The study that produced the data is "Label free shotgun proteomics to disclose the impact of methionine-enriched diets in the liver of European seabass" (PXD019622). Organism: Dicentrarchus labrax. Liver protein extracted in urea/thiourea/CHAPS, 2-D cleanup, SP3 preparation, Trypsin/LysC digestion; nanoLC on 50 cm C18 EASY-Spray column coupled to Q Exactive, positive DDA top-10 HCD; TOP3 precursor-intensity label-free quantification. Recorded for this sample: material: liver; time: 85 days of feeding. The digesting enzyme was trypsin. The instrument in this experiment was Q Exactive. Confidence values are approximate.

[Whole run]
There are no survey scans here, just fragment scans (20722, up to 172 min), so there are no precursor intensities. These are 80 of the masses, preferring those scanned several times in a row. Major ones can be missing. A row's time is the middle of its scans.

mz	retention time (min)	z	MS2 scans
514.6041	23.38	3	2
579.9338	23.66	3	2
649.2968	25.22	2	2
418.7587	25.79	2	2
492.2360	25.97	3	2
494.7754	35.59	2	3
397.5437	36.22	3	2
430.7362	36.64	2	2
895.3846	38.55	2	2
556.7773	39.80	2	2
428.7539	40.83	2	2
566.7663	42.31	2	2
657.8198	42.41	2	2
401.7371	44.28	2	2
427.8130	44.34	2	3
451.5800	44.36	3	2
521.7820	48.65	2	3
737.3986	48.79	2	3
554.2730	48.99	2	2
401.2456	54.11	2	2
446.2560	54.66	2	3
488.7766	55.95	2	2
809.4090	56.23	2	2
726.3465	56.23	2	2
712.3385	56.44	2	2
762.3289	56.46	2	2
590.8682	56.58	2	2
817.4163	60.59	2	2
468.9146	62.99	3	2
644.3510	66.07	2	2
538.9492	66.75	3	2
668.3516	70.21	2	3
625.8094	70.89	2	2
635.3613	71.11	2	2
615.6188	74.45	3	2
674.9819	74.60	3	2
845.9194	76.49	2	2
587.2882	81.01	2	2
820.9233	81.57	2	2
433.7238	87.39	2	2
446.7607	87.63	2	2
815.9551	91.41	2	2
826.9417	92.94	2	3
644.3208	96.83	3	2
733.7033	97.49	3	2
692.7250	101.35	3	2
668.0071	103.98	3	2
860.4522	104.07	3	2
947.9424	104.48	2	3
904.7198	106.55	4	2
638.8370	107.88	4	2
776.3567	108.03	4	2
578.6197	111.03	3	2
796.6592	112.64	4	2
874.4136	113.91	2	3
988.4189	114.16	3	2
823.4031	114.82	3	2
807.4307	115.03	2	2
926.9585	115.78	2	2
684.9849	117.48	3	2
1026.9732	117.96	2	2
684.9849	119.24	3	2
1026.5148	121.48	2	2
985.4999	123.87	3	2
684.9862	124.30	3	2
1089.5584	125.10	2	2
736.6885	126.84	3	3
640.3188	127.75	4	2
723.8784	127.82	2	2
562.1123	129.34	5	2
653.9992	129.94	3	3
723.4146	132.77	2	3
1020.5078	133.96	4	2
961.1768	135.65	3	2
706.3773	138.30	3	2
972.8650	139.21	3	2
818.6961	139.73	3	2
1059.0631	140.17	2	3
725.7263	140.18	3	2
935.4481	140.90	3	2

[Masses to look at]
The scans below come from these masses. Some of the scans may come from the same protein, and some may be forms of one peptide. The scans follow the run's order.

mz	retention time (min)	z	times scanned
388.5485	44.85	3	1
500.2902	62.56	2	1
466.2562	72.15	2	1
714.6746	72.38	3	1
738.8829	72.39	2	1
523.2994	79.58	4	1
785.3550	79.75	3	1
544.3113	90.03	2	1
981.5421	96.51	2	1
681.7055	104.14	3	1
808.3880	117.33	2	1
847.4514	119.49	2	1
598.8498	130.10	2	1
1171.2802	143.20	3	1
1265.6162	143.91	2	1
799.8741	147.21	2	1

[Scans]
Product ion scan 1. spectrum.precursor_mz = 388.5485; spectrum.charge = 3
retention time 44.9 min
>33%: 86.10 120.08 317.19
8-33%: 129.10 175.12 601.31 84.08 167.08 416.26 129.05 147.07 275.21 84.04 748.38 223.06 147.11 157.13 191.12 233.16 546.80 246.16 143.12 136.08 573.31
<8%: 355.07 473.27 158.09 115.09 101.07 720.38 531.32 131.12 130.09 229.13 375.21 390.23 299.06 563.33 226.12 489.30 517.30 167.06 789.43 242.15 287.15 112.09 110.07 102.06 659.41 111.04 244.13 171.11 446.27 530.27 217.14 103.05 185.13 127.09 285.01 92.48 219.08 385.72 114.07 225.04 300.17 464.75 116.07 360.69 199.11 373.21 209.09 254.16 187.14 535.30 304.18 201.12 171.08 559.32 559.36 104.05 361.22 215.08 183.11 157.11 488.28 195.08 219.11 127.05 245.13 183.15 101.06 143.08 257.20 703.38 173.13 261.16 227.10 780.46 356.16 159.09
Identified fragments: 120.08 = Imm-F; 317.19 = y3; 175.12 = y1; 601.31 = b5; 416.26 = y4; 84.04 = Imm-E-H2O; 748.38 = b6; 191.12 = a2; 546.80 = y9++; 246.16 = y2; 573.31 = a5; 473.27 = y8++; 158.09 = y1-NH3; 720.38 = a6; 229.13 = y2-NH3; 375.21 = b3; 563.33 = y5; 789.43 = y7; 242.15 = int. VAA; 112.09 = Imm-R-NH3; 102.06 = Imm-E; 530.27 = int. FRPE; 300.17 = y3-NH3; 464.75 = y8-NH3++; 157.11 = y1-H2O; 219.11 = b2
Call: AFRPEFVAAR
Certainty: confident
Runners-up: none

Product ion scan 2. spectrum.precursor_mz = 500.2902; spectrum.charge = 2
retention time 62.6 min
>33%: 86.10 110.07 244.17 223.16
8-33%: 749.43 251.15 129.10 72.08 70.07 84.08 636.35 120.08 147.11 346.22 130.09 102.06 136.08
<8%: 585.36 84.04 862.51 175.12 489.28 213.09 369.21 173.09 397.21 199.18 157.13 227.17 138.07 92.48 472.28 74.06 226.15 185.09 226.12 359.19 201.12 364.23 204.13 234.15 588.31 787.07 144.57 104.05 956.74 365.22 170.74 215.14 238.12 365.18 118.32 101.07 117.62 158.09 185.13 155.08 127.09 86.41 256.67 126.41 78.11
Identified fragments: 86.10 = Imm-L/I; 110.07 = Imm-H; 223.16 = a2; 749.43 = y7; 251.15 = b2; 636.35 = y6; 120.08 = Imm-F; 346.22 = b3-H2O; 862.51 = y8; 175.12 = y1; 489.28 = y5; 199.18 = int. LL-CO; 227.17 = int. LL; 201.12 = int. SL; 364.23 = b3; 158.09 = y1-NH3
Call: HLLFGSLGR
Certainty: confident
Runners-up: none

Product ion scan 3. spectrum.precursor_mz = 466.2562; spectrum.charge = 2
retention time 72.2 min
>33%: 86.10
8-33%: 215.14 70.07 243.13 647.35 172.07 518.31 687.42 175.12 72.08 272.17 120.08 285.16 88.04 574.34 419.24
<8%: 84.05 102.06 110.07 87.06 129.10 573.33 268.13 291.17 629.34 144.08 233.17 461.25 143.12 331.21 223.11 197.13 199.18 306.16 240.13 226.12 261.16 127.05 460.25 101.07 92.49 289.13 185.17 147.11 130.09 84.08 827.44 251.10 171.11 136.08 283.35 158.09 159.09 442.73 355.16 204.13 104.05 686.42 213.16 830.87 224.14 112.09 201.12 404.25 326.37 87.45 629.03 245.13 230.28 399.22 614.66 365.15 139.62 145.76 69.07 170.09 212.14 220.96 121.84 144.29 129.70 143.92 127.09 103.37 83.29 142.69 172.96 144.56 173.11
Identified fragments: 86.10 = Imm-L/I; 215.14 = int. LE-CO; 243.13 = int. LE; 647.35 = y5; 172.07 = b2; 518.31 = y4; 175.12 = y1; 72.08 = Imm-V; 285.16 = b3; 419.24 = y3; 84.05 = Imm-E-H2O; 102.06 = Imm-E; 87.06 = a1; 268.13 = b3-NH3; 629.34 = y5-H2O; 144.08 = a2; 143.12 = int. GL-CO; 306.16 = y2; 289.13 = y2-NH3; 185.17 = int. VL-CO; 171.11 = int. GL; 158.09 = y1-NH3; 104.05 = Imm-M; 213.16 = int. VL; 112.09 = Imm-R-NH3; 245.13 = int. LM; 399.22 = int. GLEV
Call: NGLEVLMR
Certainty: confident
Runners-up: none

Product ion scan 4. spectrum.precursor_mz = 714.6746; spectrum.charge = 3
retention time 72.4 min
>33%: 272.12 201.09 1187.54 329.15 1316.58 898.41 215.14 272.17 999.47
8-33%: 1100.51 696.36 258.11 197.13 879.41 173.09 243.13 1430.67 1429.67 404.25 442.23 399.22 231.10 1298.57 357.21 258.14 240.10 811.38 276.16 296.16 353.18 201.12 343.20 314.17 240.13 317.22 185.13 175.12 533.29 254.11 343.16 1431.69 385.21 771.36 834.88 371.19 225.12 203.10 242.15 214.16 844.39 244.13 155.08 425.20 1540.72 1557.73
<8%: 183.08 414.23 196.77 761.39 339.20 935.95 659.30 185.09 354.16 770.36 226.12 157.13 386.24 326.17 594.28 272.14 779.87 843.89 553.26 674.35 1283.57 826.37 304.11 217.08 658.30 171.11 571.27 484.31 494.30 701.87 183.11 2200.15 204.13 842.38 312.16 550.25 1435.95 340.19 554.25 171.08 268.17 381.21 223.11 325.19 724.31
Identified fragments: 272.12 = b3; 1187.54 = y10; 329.15 = int. AEQ; 1316.58 = y11; 898.41 = y7; 999.47 = y8; 1100.51 = y9; 696.36 = y5; 879.41 = y15++; 1430.67 = y12 13C; 1429.67 = y12; 404.25 = y3; 442.23 = int. IAEQ; 1298.57 = y11-H2O; 357.21 = a4; 258.14 = y2-H2O; 811.38 = y6; 276.16 = y2; 296.16 = int. AEI-H2O; 353.18 = int. EQL-H2O; 314.17 = int. AEI; 533.29 = y4; 254.11 = b3-H2O; 385.21 = b4; 834.88 = y14-H2O++; 371.19 = int. EQL; 844.39 = y14++ 13C; 244.13 = a3; 1540.72 = y13-NH3; 1557.73 = y13; 935.95 = y16++; 770.36 = y13-H2O++; 386.24 = y3-H2O; 594.28 = y10++; 843.89 = y14++; 304.11 = int. TSD; 550.25 = int. YEKE
Call: AAEIAEQLESTTSDYEKEK
Certainty: probable
Runners-up: none

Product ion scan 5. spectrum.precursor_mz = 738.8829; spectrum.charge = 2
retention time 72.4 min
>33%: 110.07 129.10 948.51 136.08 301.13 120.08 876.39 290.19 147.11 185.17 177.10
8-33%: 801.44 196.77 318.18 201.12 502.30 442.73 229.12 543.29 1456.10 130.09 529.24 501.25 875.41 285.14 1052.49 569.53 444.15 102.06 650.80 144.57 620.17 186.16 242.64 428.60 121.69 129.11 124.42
Identified fragments: none made
Call: none found

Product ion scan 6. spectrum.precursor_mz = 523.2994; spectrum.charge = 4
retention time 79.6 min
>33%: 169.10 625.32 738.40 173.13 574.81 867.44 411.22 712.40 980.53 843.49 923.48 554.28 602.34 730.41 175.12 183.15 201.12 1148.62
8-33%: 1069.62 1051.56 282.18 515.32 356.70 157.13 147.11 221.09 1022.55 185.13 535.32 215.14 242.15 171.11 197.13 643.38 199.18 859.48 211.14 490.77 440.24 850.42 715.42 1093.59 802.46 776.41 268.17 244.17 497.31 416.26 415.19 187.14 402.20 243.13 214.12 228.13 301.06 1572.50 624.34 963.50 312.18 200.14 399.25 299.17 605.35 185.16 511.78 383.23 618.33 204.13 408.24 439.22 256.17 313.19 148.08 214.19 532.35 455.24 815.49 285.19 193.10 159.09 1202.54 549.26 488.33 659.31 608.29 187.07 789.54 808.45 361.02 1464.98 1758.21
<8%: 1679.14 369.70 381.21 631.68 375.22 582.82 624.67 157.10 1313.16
Identified fragments: 169.10 = int. PA; 625.32 = y5; 738.40 = y6; 173.13 = int. IS-CO; 574.81 = y10++; 867.44 = y7; 411.22 = int. PALE; 712.40 = b7-H2O; 980.53 = y8; 843.49 = b8; 554.28 = y4; 730.41 = b7; 175.12 = y1; 201.12 = int. IS; 1148.62 = y10; 1051.56 = y9; 282.18 = int. PAL; 515.32 = b5; 356.70 = b7-H2O++; 157.13 = int. AL-CO; 185.13 = int. AL; 215.14 = int. LE-CO; 197.13 = int. VP; 643.38 = b6; 490.77 = y8++; 440.24 = y3; 850.42 = y7-NH3; 268.17 = int. VPA; 497.31 = b5-H2O; 402.20 = int. SSVQ; 243.13 = int. LE; 228.13 = int. VQ; 624.34 = y11++; 963.50 = y8-NH3; 312.18 = y2; 200.14 = int. VQ-CO; 299.17 = int. IAN; 313.19 = b6-H2O++; 214.19 = a2; 608.29 = y5-NH3; 369.70 = y6++
Call: KISSVQSIVPALEIANQHR
Certainty: confident
Runners-up: none

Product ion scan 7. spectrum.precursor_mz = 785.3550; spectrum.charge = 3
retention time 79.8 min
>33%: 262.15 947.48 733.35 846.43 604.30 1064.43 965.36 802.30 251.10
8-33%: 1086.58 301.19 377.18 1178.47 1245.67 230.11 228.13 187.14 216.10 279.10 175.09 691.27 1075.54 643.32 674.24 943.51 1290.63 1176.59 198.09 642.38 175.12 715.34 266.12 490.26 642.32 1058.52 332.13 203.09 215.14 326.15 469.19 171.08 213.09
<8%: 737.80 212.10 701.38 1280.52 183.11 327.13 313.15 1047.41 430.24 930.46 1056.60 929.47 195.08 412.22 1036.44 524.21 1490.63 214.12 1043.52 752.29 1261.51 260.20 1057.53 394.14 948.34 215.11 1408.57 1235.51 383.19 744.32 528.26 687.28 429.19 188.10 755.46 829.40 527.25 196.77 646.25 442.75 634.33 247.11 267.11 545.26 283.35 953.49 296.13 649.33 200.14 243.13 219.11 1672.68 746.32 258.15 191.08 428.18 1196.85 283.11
Identified fragments: 262.15 = y2; 947.48 = y8; 733.35 = y6; 846.43 = y7; 604.30 = y5; 1064.43 = b8; 965.36 = b7; 802.30 = b6; 251.10 = a2; 377.18 = y3; 1178.47 = b9; 230.11 = int. TQ; 187.14 = int. TL-CO; 216.10 = int. NT; 279.10 = b2; 1075.54 = y9; 674.24 = b5; 1290.63 = y11; 1176.59 = y10; 198.09 = int. NT-H2O; 175.12 = y1; 715.34 = y6-H2O; 266.12 = int. HQ; 490.26 = y4; 1058.52 = y9-NH3; 215.14 = int. TL; 212.10 = int. TQ-H2O; 1047.41 = b8-NH3; 930.46 = y8-NH3; 929.47 = y8-H2O; 1036.44 = a8; 524.21 = b8-NH3++; 214.12 = int. VN; 1261.51 = b10-H2O; 1057.53 = y9-H2O; 948.34 = b7-NH3; 528.26 = int. HQYV; 429.19 = int. HQY; 188.10 = int. NT-CO; 829.40 = y7-NH3; 646.25 = a5; 267.11 = int. EH; 243.13 = int. LE
Call: DYEEHQYVNTQTLENLDSR
Certainty: confident
Runners-up: none
Likely co-fragmented peptide: LNATNIELATVEPGK, 2+, precursor 785.43. Ions: 228.13 = b2; 301.19 = y3; 701.38 = y7; 943.51 = y9; 1056.60 = y10

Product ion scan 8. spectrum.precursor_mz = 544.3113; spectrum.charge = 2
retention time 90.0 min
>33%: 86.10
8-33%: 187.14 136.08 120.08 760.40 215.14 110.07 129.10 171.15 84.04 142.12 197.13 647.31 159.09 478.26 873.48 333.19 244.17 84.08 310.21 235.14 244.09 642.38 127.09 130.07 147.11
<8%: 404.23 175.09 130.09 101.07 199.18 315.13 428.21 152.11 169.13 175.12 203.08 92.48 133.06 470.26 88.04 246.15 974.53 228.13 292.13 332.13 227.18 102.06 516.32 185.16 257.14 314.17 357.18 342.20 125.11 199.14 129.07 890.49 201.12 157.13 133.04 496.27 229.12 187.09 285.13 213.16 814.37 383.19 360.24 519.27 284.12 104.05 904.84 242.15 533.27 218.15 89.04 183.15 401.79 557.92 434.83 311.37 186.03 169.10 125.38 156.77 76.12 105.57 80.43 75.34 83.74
Identified fragments: 86.10 = Imm-L/I; 187.14 = a2; 760.40 = y6; 215.14 = b2; 129.10 = y1-H2O; 84.04 = Imm-E-H2O; 197.13 = b2-H2O; 647.31 = y5; 159.09 = Imm-W; 873.48 = y7; 333.19 = y2; 84.08 = Imm-K-NH3; 310.21 = b3-H2O; 244.09 = int. NE; 147.11 = y1; 404.23 = y3; 130.09 = y1-NH3; 199.18 = int. IL-CO; 315.13 = int. NEA; 428.21 = int. LNEA; 470.26 = int. ILNE; 974.53 = y8; 228.13 = int. LN; 227.18 = int. IL; 102.06 = Imm-E; 357.18 = int. LNE; 533.27 = y4
Call: LTILNEAWK
Certainty: confident
Runners-up: none

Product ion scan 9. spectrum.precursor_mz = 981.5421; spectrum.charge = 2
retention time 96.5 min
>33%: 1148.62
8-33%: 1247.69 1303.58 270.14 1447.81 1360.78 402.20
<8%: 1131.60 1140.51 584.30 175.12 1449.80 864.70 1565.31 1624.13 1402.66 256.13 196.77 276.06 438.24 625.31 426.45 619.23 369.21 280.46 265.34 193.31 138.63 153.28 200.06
Relative to scan 6, the neutral mass is about 128.10 Da lighter. Recurring here: that scan's y1, y5 and y10.
Identified fragments: 1148.62 = y10; 1247.69 = y11; 270.14 = b3-H2O; 1447.81 = y13; 1360.78 = y12; 402.20 = int. SSVQ; 1131.60 = y10-NH3; 584.30 = b6-H2O; 175.12 = y1; 625.31 = y5; 369.21 = b4-H2O
Call: ISSVQSIVPALEIANQHR
Certainty: probable
Runners-up: none

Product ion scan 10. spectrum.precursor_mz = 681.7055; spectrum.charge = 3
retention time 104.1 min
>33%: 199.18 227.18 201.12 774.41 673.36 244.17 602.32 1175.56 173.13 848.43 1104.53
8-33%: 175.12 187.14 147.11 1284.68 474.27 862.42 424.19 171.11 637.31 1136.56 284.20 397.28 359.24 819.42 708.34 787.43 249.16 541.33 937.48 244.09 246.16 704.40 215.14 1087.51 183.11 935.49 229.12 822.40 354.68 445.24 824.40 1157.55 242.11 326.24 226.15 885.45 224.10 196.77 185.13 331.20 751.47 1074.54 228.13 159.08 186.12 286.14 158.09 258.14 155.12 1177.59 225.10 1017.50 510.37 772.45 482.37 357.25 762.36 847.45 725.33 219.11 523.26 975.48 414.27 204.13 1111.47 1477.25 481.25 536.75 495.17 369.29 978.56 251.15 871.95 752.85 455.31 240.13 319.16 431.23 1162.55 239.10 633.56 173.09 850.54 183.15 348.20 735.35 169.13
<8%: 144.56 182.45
Identified fragments: 199.18 = a2; 227.18 = b2; 774.41 = y7; 673.36 = y6; 602.32 = y5; 1175.56 = y11; 1104.53 = y10; 175.12 = y1; 474.27 = y4; 284.20 = int. LVA; 397.28 = b4; 359.24 = y3; 246.16 = y2; 1157.55 = y11-H2O; 326.24 = b3; 885.45 = y8-NH3; 751.47 = b8-H2O; 158.09 = y1-NH3; 258.14 = int. VAS; 1017.50 = y9; 510.37 = b5; 482.37 = a5; 369.29 = a4; 240.13 = int. VAS-H2O; 850.54 = b9-H2O
Call: LLVALGTTVASDQTAQDLAR
Certainty: confident
Runners-up: none

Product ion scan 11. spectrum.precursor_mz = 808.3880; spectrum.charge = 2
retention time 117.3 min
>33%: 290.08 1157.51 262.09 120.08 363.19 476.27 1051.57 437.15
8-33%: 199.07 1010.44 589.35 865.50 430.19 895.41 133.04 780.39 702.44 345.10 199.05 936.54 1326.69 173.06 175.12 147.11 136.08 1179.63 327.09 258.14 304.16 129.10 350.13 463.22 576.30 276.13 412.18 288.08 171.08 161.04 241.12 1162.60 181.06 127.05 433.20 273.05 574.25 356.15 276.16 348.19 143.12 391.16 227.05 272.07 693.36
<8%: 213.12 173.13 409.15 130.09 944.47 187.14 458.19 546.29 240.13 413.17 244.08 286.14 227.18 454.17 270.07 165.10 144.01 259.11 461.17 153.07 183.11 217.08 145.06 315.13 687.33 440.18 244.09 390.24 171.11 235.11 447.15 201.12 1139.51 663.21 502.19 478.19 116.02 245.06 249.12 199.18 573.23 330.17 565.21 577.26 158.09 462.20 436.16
Identified fragments: 290.08 = b2; 262.09 = a2; 120.08 = Imm-F; 363.19 = y3; 476.27 = y4; 1051.57 = y9; 437.15 = b3; 199.07 = int. SE-H2O; 589.35 = y5; 865.50 = y7; 133.04 = a1; 702.44 = y6; 936.54 = y8; 1326.69 = y11; 147.11 = y1; 136.08 = Imm-Y; 1179.63 = y10; 258.14 = y2-H2O; 129.10 = y1-H2O; 350.13 = int. DAY; 463.22 = int. DAYL; 276.13 = int. FQ; 1162.60 = y10-NH3; 276.16 = y2; 348.19 = int. AYL; 391.16 = int. FQD; 272.07 = b2-H2O; 173.13 = int. LS-CO; 409.15 = a3; 130.09 = y1-NH3; 227.18 = int. LL; 183.11 = int. LS-H2O; 217.08 = int. SE; 315.13 = int. QDA; 244.09 = int. QD; 390.24 = int. YLL; 235.11 = int. AY; 201.12 = int. LS; 663.21 = b5-NH3; 478.19 = int. QDAY; 199.18 = int. LL-CO; 330.17 = int. LSE; 565.21 = b4; 462.20 = int. FQDA
Call: C(cam)EFQDAYLLLSEK
Certainty: confident
Runners-up: none
Likely co-fragmented peptide: GDDGIFDDSFIEER, 2+, precursor 807.85. Ions: 173.06 = b2; 175.12 = y1; 288.08 = b3; 304.16 = y2; 345.10 = b4; 433.20 = y3; 458.19 = b5; 546.29 = y4; 693.36 = y5; 780.39 = y6; 895.41 = y7; 1010.44 = y8; 1157.51 = y9

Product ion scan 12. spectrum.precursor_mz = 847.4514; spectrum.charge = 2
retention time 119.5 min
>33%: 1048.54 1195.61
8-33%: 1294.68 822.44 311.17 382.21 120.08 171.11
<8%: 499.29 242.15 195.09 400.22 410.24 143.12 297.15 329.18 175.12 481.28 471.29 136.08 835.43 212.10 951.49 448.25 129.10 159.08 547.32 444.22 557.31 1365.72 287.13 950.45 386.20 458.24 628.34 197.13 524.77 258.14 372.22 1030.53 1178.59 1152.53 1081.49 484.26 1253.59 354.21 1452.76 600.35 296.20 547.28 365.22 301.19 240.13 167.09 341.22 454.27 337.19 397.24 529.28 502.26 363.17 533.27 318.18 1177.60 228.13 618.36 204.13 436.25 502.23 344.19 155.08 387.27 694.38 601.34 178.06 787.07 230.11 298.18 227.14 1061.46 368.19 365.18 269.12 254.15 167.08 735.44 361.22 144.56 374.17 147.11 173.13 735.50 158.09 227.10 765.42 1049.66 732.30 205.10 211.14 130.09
Identified fragments: 1048.54 = y10; 1195.61 = y11; 1294.68 = y12; 822.44 = y8; 311.17 = b4-H2O; 382.21 = b5-H2O; 120.08 = Imm-F; 171.11 = b2; 499.29 = b6; 242.15 = b3; 400.22 = b5; 143.12 = a2; 329.18 = b4; 175.12 = y1; 481.28 = b6-H2O; 471.29 = a6; 212.10 = int. ASA-H2O; 951.49 = y9; 448.25 = y4; 159.08 = int. AS; 547.32 = y5; 1365.72 = y13; 628.34 = b7-H2O; 524.77 = y10++; 258.14 = int. SAV; 372.22 = a5; 1030.53 = y10-H2O; 1178.59 = y11-NH3; 1452.76 = y14; 301.19 = a4; 240.13 = int. SAV-H2O; 318.18 = int. AVF; 1177.60 = y11-H2O; 502.23 = int. PEGAF; 344.19 = y3-NH3; 694.38 = y6; 230.11 = int. ASA; 361.22 = y3; 374.17 = int. FPE; 158.09 = y1-NH3; 227.10 = int. PE; 765.42 = y7
Call: GLASAVFPEGAFVSVSR
Certainty: confident
Runners-up: none

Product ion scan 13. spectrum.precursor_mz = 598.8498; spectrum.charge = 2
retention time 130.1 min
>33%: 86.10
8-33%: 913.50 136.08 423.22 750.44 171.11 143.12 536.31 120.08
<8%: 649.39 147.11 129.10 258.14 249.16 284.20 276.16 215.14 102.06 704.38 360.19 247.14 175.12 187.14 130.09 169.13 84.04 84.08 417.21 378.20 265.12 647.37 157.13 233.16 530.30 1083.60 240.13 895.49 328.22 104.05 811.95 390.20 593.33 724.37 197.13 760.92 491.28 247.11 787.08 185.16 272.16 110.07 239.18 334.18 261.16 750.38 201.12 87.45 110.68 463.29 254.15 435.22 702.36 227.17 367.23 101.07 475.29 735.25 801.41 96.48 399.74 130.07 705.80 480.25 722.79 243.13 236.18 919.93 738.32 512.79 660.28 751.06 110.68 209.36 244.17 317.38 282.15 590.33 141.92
Identified fragments: 86.10 = Imm-L/I; 913.50 = y7; 136.08 = Imm-Y; 423.22 = y3; 750.44 = y6; 171.11 = b2; 143.12 = a2; 536.31 = y4; 120.08 = Imm-F; 649.39 = y5; 147.11 = y1; 129.10 = y1-H2O; 258.14 = y2-H2O; 284.20 = b3; 276.16 = y2; 215.14 = int. TI; 102.06 = Imm-E; 360.19 = int. IYT-H2O; 187.14 = int. TI-CO; 130.09 = y1-NH3; 84.04 = Imm-E-H2O; 84.08 = Imm-K-NH3; 378.20 = int. IYT; 265.12 = int. YT; 233.16 = int. LF-CO; 530.30 = b5-H2O; 1083.60 = y9; 895.49 = y7-H2O; 328.22 = int. TIL; 390.20 = int. LFE; 197.13 = int. TI-H2O; 491.28 = int. IYTI; 247.11 = int. YT-H2O; 334.18 = int. GIY; 261.16 = int. LF; 435.22 = int. GIYT; 227.17 = int. IL; 475.29 = int. TILF; 590.33 = precursor-NH3++
Call: LGIYTILFEK
Certainty: confident
Runners-up: none

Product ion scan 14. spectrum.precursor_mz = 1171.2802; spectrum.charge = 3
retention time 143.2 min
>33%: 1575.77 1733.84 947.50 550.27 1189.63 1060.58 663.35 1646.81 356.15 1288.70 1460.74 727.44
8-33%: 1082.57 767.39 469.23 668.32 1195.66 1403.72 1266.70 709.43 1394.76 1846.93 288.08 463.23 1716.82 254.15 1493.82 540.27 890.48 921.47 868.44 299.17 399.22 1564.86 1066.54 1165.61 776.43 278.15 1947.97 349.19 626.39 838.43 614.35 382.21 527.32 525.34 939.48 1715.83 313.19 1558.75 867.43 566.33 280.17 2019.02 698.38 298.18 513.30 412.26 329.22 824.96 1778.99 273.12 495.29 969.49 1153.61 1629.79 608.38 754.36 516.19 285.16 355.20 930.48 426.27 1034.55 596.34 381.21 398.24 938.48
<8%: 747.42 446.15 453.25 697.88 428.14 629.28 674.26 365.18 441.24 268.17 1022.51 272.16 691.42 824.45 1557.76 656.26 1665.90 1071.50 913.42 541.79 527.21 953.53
Identified fragments: 1575.77 = y15; 1733.84 = y17; 947.50 = y9; 550.27 = y5; 1189.63 = y11; 1060.58 = y10; 663.35 = y6; 1646.81 = y16; 356.15 = int. PEE; 1288.70 = y12; 1460.74 = y14; 727.44 = b7; 1082.57 = b10; 469.23 = int. PEEI; 668.32 = int. PEEIAQ; 1195.66 = b11; 1403.72 = y13; 1266.70 = b12; 709.43 = b7-H2O; 1394.76 = b13; 1846.93 = y18; 288.08 = int. N(deam)GD; 463.23 = y4; 1716.82 = y17-NH3; 254.15 = int. VAT-H2O; 1493.82 = b14; 540.27 = int. PEEIA; 890.48 = y8; 299.17 = int. AQV; 399.22 = int. PVTT; 1564.86 = b15; 1165.61 = precursor-NH3+++; 776.43 = y7; 278.15 = y2; 1947.97 = y19; 349.19 = y3; 626.39 = b6; 525.34 = b5; 1715.83 = y17-H2O; 313.19 = int. SKP; 1558.75 = y15-NH3; 280.17 = int. PVT-H2O; 2019.02 = y20; 698.38 = b13++ 13C; 298.18 = int. PVT; 412.26 = int. SKPV; 329.22 = b3; 824.96 = b16-H2O++ 13C; 1778.99 = b17; 273.12 = int. SNA; 1629.79 = y16-NH3; 608.38 = b6-H2O; 285.16 = int. IGN; 930.48 = y9-NH3; 426.27 = b4; 398.24 = int. IGNI; 747.42 = b14++; 697.88 = b13++; 272.16 = int. VAT; 824.45 = b16-H2O++; 1557.76 = y15-H2O; 1665.90 = b16; 541.79 = b10++; 953.53 = b9
Call: LSKPVTTPEEIAQVATISAN(deam)GDVEIGNIISNAMK
Certainty: confident
Runners-up: none

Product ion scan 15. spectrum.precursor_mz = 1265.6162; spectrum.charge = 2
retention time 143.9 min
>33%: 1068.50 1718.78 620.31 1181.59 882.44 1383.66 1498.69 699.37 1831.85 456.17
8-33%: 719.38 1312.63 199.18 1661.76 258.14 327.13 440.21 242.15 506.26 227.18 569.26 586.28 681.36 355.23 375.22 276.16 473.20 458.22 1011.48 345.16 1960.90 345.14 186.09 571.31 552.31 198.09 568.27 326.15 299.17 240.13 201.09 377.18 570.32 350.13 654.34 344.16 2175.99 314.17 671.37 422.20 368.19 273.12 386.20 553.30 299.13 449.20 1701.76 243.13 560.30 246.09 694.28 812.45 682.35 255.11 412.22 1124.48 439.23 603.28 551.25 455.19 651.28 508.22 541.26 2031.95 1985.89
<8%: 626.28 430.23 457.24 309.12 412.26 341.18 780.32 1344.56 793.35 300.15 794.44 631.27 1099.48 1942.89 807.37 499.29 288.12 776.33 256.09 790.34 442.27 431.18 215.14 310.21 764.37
Identified fragments: 1068.50 = y9; 1718.78 = y15; 620.31 = y5; 1181.59 = y10; 882.44 = y7; 1383.66 = y12; 1498.69 = y13; 699.37 = b7; 1831.85 = y16; 719.38 = y6; 1312.63 = y11; 199.18 = a2; 1661.76 = y14; 258.14 = y2-H2O; 242.15 = int. LQ; 506.26 = y4; 227.18 = b2; 681.36 = b7-H2O; 355.23 = b3; 375.22 = y3; 276.16 = y2; 1011.48 = y8; 345.16 = int. VNM; 1960.90 = y17; 345.14 = int. GSAE; 186.09 = int. QG; 552.31 = b6-H2O; 299.17 = int. LQG; 201.09 = int. AE; 377.18 = int. YVN; 570.32 = b6; 350.13 = int. YDA; 344.16 = int. QGSA; 2175.99 = y20; 314.17 = int. AEL; 671.37 = a7; 273.12 = int. QGS; 386.20 = int. LQGS; 553.30 = b6-NH3; 449.20 = int. LGYD; 1701.76 = y15-NH3; 243.13 = int. EL; 246.09 = int. NM; 812.45 = b8; 682.35 = b7-NH3; 255.11 = int. QGS-H2O; 603.28 = y5-NH3; 508.22 = int. YVNM; 2031.95 = y18; 412.26 = b4; 300.15 = int. ELG; 794.44 = b8-H2O; 1942.89 = y17-H2O; 499.29 = b5; 288.12 = int. SAE; 215.14 = int. EL-CO
Call: ILQGSAELGYDAMLGEYVNMVEK
Certainty: confident
Runners-up: none

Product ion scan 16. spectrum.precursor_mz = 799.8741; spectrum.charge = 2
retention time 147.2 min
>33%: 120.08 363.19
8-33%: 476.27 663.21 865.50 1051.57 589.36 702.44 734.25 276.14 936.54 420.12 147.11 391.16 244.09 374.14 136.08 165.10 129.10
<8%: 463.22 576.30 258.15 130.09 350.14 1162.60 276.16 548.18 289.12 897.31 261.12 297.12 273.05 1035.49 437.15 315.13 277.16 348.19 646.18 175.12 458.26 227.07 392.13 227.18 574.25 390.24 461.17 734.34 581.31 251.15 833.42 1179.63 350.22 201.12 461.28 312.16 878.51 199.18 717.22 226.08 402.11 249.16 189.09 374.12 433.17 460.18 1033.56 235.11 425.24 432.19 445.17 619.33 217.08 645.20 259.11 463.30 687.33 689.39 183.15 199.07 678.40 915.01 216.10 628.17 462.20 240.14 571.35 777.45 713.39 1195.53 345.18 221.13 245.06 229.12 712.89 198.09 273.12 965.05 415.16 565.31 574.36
Against scan 11, the neutral mass is about 17.03 Da lighter. Shared peaks include scan 11's y3, y4, y5, y6, y7, y8, y9 and y10. Moved by the same mass: that scan's b2 to 273.05, b3 to 420.12, b4 to 548.18.
Identified fragments: 120.08 = Imm-F; 363.19 = y3; 476.27 = y4; 663.21 = b5; 865.50 = y7; 1051.57 = y9; 589.36 = y5; 702.44 = y6; 734.25 = b6; 276.14 = int. FQ; 936.54 = y8; 420.12 = b3; 147.11 = y1; 391.16 = int. FQD; 244.09 = int. QD; 136.08 = Imm-Y; 129.10 = y1-H2O; 463.22 = int. DAYL; 258.15 = y2-H2O; 130.09 = y1-NH3; 350.14 = int. DAY; 1162.60 = y10-NH3; 276.16 = y2; 548.18 = b4; 897.31 = b7; 273.05 = b2; 315.13 = int. QDA; 277.16 = int. YL; 348.19 = int. AYL; 646.18 = b5-NH3; 458.26 = y4-H2O; 392.13 = a3; 227.18 = int. LL; 390.24 = int. YLL; 581.31 = y10-H2O++; 1179.63 = y10; 201.12 = int. LS; 461.28 = int. AYLL; 199.18 = int. LL-CO; 717.22 = b6-NH3; 402.11 = b3-H2O; 249.16 = int. YL-CO; 189.09 = int. SE-CO; 1033.56 = y9-H2O; 235.11 = int. AY; 217.08 = int. SE; 645.20 = b5-H2O; 199.07 = int. SE-H2O; 216.10 = int. QD-CO; 462.20 = int. FQDA; 571.35 = y5-H2O; 345.18 = y3-H2O; 245.06 = a2
Call: C(pyrocam)EFQDAYLLLSEK
Certainty: likely
Runners-up: none

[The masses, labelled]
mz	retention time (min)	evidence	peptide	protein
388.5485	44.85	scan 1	AFRPEFVAAR	vps35l
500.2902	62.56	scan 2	HLLFGSLGR	vps35l
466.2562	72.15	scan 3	NGLEVLMR	slc25a11
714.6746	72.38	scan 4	AAEIAEQLESTTSDYEKEK	hspd1
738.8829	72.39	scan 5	unassigned	-
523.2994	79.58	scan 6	KISSVQSIVPALEIANQHR	hspd1
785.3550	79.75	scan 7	DYEEHQYVNTQTLENLDSR	shc2
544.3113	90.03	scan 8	LTILNEAWK	vps35l
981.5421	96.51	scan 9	ISSVQSIVPALEIANQHR	hspd1
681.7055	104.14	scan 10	LLVALGTTVASDQTAQDLAR	Phospholipase A-2-activating protein (A0A8C4HY94)
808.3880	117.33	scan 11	C(cam)EFQDAYLLLSEK	hspd1
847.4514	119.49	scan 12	GLASAVFPEGAFVSVSR	Phospholipase A-2-activating protein (A0A8C4HY94)
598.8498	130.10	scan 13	LGIYTILFEK	slc25a11
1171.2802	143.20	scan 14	LSKPVTTPEEIAQVATISAN(deam)GDVEIGNIISNAMK	hspd1
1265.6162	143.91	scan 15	ILQGSAELGYDAMLGEYVNMVEK	hspd1
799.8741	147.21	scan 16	C(pyrocam)EFQDAYLLLSEK (uncertain)	hspd1, if the peptide is right

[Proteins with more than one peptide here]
- Scans 1, 2 and 8: 3 peptides of VPS35 endosomal protein-sorting factor-like (vps35l, A0A8C4HFX5). These scans cover residues 495-504, 523-531 and 544-552 of its 1037 residues.
- Scans 3 and 13: 2 peptides of Mitochondrial 2-oxoglutarate/malate carrier protein (slc25a11, A0A8P4KBG6). These scans cover residues 98-107 and 260-267 of its 313 residues.
- Scans 4, 6, 9, 11, 14 and 15: 6 peptides of 60 kDa heat shock protein, mitochondrial (hspd1, A0A8P4KN40). These scans cover residues 158-191, 237-268, 371-389 and 494-516 of its 579 residues. Scan 16 may belong here too.
- Scans 10 and 12: 2 peptides of Phospholipase A-2-activating protein (A0A8C4HY94). These scans cover residues 22-38 and 751-770 of its 802 residues.